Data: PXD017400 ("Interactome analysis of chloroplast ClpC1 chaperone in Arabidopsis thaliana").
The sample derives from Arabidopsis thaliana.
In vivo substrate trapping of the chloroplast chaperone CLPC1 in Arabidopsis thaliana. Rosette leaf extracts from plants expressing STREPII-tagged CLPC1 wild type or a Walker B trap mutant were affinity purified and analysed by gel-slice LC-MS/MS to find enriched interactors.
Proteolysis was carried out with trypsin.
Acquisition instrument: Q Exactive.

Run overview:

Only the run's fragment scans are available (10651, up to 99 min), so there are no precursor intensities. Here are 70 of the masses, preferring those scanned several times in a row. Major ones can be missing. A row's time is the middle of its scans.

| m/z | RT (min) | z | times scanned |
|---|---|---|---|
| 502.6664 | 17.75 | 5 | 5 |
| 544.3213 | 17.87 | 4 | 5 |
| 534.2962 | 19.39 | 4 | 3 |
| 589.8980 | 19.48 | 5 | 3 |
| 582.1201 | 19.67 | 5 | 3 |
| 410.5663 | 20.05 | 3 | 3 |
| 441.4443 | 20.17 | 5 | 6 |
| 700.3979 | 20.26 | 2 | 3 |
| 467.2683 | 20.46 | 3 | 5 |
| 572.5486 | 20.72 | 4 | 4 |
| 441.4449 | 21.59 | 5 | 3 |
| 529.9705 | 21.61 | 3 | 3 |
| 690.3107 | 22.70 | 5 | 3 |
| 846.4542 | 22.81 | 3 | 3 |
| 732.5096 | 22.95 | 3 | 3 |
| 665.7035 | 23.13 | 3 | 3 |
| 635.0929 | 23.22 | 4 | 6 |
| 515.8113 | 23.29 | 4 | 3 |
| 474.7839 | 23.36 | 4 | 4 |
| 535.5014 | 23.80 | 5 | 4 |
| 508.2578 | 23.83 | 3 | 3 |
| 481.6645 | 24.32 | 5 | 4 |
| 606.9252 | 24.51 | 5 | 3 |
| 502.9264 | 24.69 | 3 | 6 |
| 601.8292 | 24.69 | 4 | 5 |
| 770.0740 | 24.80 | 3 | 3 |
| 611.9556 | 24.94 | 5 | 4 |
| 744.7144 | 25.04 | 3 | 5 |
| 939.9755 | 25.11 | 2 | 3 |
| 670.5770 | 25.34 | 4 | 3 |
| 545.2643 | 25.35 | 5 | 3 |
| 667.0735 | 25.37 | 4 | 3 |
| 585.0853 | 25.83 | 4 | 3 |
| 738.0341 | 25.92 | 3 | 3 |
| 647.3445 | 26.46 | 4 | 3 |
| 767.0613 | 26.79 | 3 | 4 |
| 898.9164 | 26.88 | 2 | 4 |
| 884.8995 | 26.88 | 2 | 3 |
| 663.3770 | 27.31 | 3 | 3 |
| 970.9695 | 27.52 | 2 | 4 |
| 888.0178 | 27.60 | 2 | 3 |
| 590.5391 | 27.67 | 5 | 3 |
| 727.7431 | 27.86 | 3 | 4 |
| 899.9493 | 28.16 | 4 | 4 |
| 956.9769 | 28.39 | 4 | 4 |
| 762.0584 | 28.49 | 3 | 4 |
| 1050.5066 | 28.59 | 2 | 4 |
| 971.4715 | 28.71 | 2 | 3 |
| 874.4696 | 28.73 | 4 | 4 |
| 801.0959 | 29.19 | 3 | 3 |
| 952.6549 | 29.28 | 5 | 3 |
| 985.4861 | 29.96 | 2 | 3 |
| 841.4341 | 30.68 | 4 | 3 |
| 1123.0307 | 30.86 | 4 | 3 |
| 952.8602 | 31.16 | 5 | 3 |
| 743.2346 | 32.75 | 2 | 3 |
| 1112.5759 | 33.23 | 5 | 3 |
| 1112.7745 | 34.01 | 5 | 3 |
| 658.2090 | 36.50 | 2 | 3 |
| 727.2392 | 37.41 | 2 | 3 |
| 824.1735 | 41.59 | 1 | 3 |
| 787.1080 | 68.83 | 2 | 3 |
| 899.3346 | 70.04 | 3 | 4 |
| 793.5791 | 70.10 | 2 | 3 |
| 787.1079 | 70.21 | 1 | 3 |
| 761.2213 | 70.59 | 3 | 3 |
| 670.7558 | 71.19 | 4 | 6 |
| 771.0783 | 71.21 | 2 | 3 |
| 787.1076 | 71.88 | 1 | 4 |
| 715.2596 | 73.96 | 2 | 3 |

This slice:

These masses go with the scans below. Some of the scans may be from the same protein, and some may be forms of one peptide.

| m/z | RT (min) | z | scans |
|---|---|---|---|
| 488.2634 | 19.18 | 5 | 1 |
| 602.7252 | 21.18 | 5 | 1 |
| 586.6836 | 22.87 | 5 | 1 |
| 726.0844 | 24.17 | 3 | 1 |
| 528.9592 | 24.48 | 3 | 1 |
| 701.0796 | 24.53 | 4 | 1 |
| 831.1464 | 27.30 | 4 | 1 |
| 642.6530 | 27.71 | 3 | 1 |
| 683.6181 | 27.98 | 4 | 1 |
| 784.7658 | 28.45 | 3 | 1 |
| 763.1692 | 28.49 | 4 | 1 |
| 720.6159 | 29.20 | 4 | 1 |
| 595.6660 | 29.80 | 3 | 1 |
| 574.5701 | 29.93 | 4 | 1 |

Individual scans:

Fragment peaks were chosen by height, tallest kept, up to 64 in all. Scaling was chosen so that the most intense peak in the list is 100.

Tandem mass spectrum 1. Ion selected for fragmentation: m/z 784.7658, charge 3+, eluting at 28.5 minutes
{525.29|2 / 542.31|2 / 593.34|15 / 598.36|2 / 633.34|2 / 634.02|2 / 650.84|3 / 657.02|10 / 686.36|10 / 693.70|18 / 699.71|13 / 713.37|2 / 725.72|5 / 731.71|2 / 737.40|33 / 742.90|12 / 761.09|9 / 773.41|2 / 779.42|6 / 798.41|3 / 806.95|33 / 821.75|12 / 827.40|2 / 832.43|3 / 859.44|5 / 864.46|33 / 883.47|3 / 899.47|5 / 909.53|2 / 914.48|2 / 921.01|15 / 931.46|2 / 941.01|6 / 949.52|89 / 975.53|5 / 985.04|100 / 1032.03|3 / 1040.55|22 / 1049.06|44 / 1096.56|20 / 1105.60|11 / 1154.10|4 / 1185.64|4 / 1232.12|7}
First choice: AALQAGIDKLADC(+57.02)VGLTLGPRGR
Match probability: 99%
Competing matches: none close
Assignments:
ion	m/z
y5	542.31
y11	1185.64
y11++	593.34
y12++ +D	650.84
y13++ +A	686.36
y14++ +L	742.90
y15++ +K	806.95
y16++ +D	864.46
y17++ +I	921.01
y18++ +G	949.52
y19++ +A	985.04
y20++ +Q	1049.06
y20+++	699.71
y21++ +L	1105.60
y22+++ +A	761.09
y5-NH3	525.29
y9-NH3	909.53
y18-NH3++	941.01
y20-NH3++	1040.55

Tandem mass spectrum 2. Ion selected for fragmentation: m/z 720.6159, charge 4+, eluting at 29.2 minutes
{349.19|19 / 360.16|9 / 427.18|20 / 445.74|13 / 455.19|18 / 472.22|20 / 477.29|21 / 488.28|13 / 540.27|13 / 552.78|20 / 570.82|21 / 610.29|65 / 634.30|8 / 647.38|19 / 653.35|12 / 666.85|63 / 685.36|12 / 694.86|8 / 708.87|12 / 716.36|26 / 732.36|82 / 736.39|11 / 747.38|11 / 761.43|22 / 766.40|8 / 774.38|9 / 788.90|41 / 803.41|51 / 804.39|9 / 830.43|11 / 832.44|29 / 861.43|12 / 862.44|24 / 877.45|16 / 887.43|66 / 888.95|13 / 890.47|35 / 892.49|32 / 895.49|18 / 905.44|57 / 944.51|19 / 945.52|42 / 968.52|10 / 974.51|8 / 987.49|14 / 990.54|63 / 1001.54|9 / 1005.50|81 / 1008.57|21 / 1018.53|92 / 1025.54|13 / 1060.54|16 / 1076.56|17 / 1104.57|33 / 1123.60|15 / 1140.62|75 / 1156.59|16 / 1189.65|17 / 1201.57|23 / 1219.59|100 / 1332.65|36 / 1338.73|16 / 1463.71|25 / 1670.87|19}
First choice: WGLDPKEKAMFLMIDVDENVAKSSR
Match probability: 99%
Competing matches: none close
Assignments:
ion	m/z
y4	477.29
y6 +VA	647.38
y7 +N	761.43
y8 +E	890.47
y8++	445.74
y9 +D	1005.50
y10 +V	1104.57
y10++	552.78
y11 +D	1219.59
y11++	610.29
y12 +I	1332.65
y12++	666.85
y13 +M	1463.71
y13++	732.36
y14++ +L	788.90
y15++ +F	862.44
y18+++ +KAM	685.36
y21+++ +PKE	803.41
b4	472.22
b9	1025.54
b10 +M	1156.59
b12++ +FL	708.87
b13++ +M	774.38
y9-H2O	987.49
y11-H2O	1201.57
y18-H2O++	1018.53
p-NH3++++	716.36
int MID	360.16

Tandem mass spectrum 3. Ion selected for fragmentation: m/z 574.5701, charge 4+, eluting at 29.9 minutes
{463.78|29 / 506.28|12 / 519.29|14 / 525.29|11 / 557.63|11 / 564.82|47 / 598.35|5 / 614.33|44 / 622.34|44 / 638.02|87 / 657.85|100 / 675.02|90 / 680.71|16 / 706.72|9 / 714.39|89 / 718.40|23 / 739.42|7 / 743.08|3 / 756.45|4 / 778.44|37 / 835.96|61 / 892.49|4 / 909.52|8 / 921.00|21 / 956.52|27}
Relative to scan 1, this peptide measures about 57.02 Da lighter. Shifted by that mass, divided by the ion's charge: that scan's y11++ to 564.82, y12++ to 622.34, y13++ to 657.85, y14++ to 714.39, y15++ to 778.44.
First choice: AALQAGIDKLADCVGLTLGPRGR
Match probability: 99%
Competing matches: none close
Assignments:
ion	m/z
y7	756.45
y9++ +GL	463.78
y11++ +CV	564.82
y12++ +D	622.34
y13++ +A	657.85
y14++ +L	714.39
y15++ +K	778.44
y15+++	519.29
y16++ +D	835.96
y16+++	557.63
y17++ +I	892.49
y18++ +G	921.00
y18+++	614.33
y19++ +A	956.52
y19+++	638.02
y20+++ +Q	680.71
y21+++ +L	718.40
y5-NH3	525.29
y7-NH3	739.42
y9-NH3	909.52

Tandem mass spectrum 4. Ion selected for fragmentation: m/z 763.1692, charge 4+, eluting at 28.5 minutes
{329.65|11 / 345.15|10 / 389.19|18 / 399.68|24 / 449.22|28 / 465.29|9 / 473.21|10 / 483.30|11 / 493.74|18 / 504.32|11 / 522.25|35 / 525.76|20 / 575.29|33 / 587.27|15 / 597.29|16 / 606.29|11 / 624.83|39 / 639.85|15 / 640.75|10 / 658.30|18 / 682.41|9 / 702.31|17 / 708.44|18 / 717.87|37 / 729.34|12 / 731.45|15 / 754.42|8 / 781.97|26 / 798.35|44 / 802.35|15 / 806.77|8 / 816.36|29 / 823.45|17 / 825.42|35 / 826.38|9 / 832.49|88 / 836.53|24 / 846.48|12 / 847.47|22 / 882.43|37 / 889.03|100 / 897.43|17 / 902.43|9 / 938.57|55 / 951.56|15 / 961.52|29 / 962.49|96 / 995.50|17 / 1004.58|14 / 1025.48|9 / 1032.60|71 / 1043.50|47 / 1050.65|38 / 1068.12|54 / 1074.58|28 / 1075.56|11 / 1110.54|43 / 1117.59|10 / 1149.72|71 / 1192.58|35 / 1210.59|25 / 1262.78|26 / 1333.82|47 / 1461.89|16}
First choice: C(+57.02)ALQNAASVAGMVLTTQAIVVDKPKPKAPA
Match probability: 99%
Competing matches: none close
Assignments:
ion	m/z
y5	483.30
y7 +PK	708.44
y8 +K	836.53
y9 +D	951.56
y10 +V	1050.65
y11 +V	1149.72
y12 +I	1262.78
y13 +A	1333.82
y14 +Q	1461.89
y14++	731.45
y15++ +T	781.97
y16++ +T	832.49
y17++ +L	889.03
y18++ +V	938.57
y20++ +GM	1032.60
y21++ +A	1068.12
b3 +C(+57.02)AL	345.15
b4 +Q	473.21
b6 +NA	658.30
b7 +A	729.34
b8 +S	816.36
b11 +VAG	1043.50
b8-H2O	798.35
b9-H2O	897.43
b11-H2O	1025.48

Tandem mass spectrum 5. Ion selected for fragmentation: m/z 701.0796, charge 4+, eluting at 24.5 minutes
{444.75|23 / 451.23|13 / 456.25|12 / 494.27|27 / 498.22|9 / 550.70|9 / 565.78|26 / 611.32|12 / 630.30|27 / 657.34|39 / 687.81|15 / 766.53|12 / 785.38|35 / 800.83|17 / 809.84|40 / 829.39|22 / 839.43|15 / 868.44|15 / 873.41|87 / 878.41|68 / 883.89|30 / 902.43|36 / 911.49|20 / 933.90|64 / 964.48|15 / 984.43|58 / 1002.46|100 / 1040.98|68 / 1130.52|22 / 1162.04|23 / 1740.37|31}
First choice: PAFYGGKLTTFEDDEKESEYGYVR
Match probability: 99%
Competing matches: none close
Assignments:
ion	m/z
y4	494.27
y5 +Y	657.34
y7 +SE	873.41
y8 +E	1002.46
y9++ +K	565.78
y10++ +E	630.30
y11++ +D	687.81
y13++ +ED	809.84
y15++ +TF	933.90
y16++ +T	984.43
y17++ +L	1040.98
y20++ +GGK	1162.04
y21+++ +Y	829.39
y22+++ +F	878.41
y13-H2O++	800.83

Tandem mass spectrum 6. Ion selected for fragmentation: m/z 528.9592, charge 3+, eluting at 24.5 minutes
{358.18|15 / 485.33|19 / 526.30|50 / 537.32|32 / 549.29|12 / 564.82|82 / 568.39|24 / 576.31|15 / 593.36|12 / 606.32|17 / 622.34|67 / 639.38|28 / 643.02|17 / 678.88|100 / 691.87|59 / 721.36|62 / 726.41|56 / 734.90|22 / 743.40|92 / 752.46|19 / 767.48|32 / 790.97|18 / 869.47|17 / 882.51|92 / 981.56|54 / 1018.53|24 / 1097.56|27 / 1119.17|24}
First choice: VELDFVDKIHEIK
Match probability: 99%
Competing matches: none close
Assignments:
ion	m/z
y4	526.30
y5 +I	639.38
y6 +K	767.48
y7 +D	882.51
y8 +V	981.56
y9++ +F	564.82
y10++ +D	622.34
y11++ +L	678.88
y12++ +E	743.40
y12-NH3++	734.90

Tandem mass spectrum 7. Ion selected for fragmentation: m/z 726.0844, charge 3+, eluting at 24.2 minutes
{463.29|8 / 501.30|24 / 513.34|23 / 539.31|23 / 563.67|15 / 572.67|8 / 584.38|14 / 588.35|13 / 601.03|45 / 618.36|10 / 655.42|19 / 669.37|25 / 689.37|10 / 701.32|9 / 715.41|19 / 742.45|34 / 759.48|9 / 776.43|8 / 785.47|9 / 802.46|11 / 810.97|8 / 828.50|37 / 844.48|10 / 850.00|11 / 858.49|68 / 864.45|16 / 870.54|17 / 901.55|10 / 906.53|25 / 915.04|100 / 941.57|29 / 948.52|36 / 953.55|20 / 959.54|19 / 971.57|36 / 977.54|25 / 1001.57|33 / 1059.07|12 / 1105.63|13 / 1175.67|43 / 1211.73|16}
First choice: KAISIAASKMPIKTQFIISE
Match probability: 99%
Competing matches: none close
Assignments:
ion	m/z
y10	1175.67
y10++	588.35
b5	513.34
b6 +A	584.38
b7 +A	655.42
b8 +S	742.45
b9 +K	870.54
b10 +M	1001.57
b10++	501.30
b12 +PI	1211.73
b16++	858.49
b17++ +I	915.04
b18++ +I	971.57
y8-NH3	948.52
b17-NH3++	906.53
int PIKTQF	715.41

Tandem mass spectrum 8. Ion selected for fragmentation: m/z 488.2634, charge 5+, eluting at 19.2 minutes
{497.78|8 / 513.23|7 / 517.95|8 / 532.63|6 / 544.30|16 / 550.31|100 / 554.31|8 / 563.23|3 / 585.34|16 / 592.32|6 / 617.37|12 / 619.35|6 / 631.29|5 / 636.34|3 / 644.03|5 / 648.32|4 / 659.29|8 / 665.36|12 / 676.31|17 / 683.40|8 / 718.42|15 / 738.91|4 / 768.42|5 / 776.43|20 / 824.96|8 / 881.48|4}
First choice: IMGPNYIPGEKKDLYTKSVQR
Match probability: 90%
Competing matches: none close
Assignments:
ion	m/z
y5	617.37
y6 +T	718.42
y7 +Y	881.48
y8++ +L	497.78
y10++ +KD	619.35
y11++ +K	683.40
y13++ +GE	776.43
y13+++	517.95
y14++ +P	824.96
y14+++	550.31
b6	676.31
y12-H2O++	738.91
b6-NH3	659.29
a6	648.32

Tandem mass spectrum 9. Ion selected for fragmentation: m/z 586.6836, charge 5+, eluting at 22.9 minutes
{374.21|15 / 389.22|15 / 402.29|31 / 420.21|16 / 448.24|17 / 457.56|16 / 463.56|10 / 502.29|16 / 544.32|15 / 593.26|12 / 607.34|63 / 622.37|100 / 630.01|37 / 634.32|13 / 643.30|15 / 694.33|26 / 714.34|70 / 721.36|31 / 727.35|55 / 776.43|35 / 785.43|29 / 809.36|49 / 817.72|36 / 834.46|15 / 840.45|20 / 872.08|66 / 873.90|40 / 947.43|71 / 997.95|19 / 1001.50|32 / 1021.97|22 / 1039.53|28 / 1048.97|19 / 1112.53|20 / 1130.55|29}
Compared with scan 5, this peptide measures about 128.09 Da heavier. Moved by the same mass, divided by the ion's charge: that scan's y4 to 622.37 (y5 here), y5 to 785.43 (y6 here), y7 to 1001.50 (y8 here), y8 to 1130.55 (y9 here), y13++ to 873.90 (y14++ here).
First choice: PAFYGGKLTTFEDDEKESEYGYVRK
Match probability: 99%
Competing matches: none close
Assignments:
ion	m/z
y3 +VRK	402.29
y5 +GY	622.37
y6 +Y	785.43
y8 +SE	1001.50
y9 +E	1130.55
y10+++ +K	420.21
y13++ +DDE	809.36
y14++ +E	873.90
y15++ +F	947.43
y16++ +T	997.95
y21+++	817.72
y22+++ +Y	872.08
b7	721.36
b8 +L	834.46
b13++	714.34
y9-H2O	1112.53

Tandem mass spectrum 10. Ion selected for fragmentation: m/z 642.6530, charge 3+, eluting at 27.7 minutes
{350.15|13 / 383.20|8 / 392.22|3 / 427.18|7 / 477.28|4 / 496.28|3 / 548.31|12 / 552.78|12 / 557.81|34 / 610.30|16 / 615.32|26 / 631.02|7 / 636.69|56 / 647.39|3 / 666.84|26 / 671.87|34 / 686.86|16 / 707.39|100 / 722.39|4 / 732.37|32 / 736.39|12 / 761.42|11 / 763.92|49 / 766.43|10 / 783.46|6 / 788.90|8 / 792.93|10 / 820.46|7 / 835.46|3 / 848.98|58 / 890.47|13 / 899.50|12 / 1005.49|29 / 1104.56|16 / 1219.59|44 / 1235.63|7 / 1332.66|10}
Relative to scan 2, the neutral mass is about 953.50 Da lighter. Shared peaks include that scan's y10, y10++, y11, y11++, y12, y12++, y13++ and y14++.
First choice: AMFLMIDVDENVAKSSR
Match probability: 99%
Competing matches: none close
Assignments:
ion	m/z
y4	477.28
y5 +A	548.31
y6 +V	647.39
y7 +N	761.42
y8 +E	890.47
y9 +D	1005.49
y10 +V	1104.56
y10++	552.78
y11 +D	1219.59
y11++	610.30
y12 +I	1332.66
y12++	666.84
y13++ +M	732.37
y14++ +L	788.90
b3 +AMF	350.15

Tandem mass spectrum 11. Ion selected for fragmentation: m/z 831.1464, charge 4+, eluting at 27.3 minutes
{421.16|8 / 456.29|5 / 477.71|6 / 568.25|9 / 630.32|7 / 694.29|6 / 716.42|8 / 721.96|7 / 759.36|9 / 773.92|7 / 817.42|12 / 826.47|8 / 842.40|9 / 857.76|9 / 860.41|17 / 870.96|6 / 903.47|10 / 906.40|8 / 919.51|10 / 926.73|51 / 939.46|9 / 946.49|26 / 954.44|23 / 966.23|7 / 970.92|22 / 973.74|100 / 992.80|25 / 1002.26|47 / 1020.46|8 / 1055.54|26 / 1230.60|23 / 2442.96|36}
First choice: unidentified

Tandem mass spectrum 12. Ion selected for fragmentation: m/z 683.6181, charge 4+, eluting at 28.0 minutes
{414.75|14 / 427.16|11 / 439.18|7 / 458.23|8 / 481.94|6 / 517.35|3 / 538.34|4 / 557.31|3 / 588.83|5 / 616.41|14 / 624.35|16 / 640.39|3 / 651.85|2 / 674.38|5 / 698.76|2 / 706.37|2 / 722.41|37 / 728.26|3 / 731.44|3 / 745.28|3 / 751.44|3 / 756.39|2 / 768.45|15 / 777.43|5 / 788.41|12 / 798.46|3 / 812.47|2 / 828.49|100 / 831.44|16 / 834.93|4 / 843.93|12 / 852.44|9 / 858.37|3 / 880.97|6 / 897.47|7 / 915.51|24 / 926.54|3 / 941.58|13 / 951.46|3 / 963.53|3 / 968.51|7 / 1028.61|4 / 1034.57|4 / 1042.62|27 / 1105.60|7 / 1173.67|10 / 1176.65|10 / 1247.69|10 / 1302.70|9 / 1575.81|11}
First choice: LALALGDENAVSMPVAAAANEAFKKAR with an M+3 precursor
Match probability: 90%
Competing matches: none close
Assignments:
ion	m/z
y8	963.53
y9 +A	1034.57
y10 +A	1105.60
y11 +A	1176.65
y11++	588.83
y12 +A	1247.69
y12++	624.35
y14++ +PV	722.41
y14+++	481.94
y16++ +SM	831.44
y17++ +V	880.97
b9	897.47
b10 +A	968.51

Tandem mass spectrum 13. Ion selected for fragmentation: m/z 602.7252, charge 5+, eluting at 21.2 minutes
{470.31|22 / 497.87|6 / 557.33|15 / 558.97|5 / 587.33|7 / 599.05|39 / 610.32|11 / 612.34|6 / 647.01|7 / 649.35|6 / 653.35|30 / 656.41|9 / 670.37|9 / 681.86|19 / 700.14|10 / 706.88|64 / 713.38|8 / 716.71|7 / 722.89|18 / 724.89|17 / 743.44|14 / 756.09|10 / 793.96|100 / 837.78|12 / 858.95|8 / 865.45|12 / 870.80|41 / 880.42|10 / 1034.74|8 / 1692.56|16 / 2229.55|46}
First choice: NATLTNEKEVDAHPIRAMKFSVSPVVR
Match probability: 45%
Competing matches: NATLTNEKEVDAHPLRAMKFSVSPVVR - 45%
The I/L forms fit the peaks equally well.
Assignments (best match):
ion	m/z
y4	470.31
y5 +S	557.33
y6 +V	656.41
y7 +S	743.44
y14++	793.96
y18+++	670.37
y19+++ +E	713.38
y20+++ +K	756.09
y23+++ +TNE	870.80

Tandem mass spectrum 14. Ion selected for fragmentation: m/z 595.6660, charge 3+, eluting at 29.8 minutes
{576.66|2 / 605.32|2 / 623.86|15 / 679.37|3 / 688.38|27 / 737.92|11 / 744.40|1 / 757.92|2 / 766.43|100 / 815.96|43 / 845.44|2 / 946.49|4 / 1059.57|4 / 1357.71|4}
First choice: GPVGVEGLLTTRWIMR
Match probability: 90%
Competing matches: none close
Assignments:
ion	m/z
y4	605.32
y10++	623.86
y11++ +E	688.38
y12++ +V	737.92
y13++ +G	766.43
y14++ +V	815.96
y15+++ +P	576.66
y5-NH3	744.40
y6-NH3	845.44
y7-NH3	946.49
y8-NH3	1059.57
y11-H2O++	679.37
y13-NH3++	757.92

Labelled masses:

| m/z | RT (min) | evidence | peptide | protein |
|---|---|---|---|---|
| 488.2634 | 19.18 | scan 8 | IMGPNYIPGEKKDLYTKSVQR | LOS1 |
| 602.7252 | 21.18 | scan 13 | NATLTNEKEVDAHPIRAMKFSVSPVVR (I or L uncertain) | LOS1 |
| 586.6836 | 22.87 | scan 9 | PAFYGGKLTTFEDDEKESEYGYVRK | VHA-A |
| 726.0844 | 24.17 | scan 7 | KAISIAASKMPIKTQFIISE | rpl16 |
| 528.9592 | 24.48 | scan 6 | VELDFVDKIHEIK | Emb1703 (A0A178VIL5) |
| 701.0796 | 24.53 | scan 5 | PAFYGGKLTTFEDDEKESEYGYVR | VHA-A |
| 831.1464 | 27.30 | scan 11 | no label | - |
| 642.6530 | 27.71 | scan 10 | AMFLMIDVDENVAKSSR | RPL4 |
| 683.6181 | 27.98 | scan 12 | LALALGDENAVSMPVAAAANEAFKKAR with an M+3 precursor | GLYR1 |
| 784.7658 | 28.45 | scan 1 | AALQAGIDKLADC(+57.02)VGLTLGPRGR | CPN60A1 |
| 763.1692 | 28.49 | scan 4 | C(+57.02)ALQNAASVAGMVLTTQAIVVDKPKPKAPA | CPN60A1 |
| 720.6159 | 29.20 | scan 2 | WGLDPKEKAMFLMIDVDENVAKSSR | RPL4 |
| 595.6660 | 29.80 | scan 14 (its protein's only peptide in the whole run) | GPVGVEGLLTTRWIMR | P5CSA (or a close relative) (rests on one peptide) |
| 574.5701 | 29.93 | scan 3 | AALQAGIDKLADCVGLTLGPRGR | CPN60A1 |

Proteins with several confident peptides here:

- Scans 1, 3 and 4: 2 peptides of Chaperonin 60 subunit alpha 1, chloroplastic (CPN60A1, P21238). These scans cover residues 59-81 and 548-577 of its 586 residues.
- Scans 2 and 10: 2 peptides of Large ribosomal subunit protein uL4c (RPL4, O50061). These scans cover residues 199-223 of its 282 residues.
- Scans 5 and 9: 2 peptides of V-type proton ATPase catalytic subunit A (VHA-A, O23654). These scans cover residues 2-26 of its 623 residues.
- Scans 8 and 13: 2 peptides of Elongation factor 2 (LOS1, Q9ASR1). These scans cover residues 411-431 and 464-490 of its 843 residues.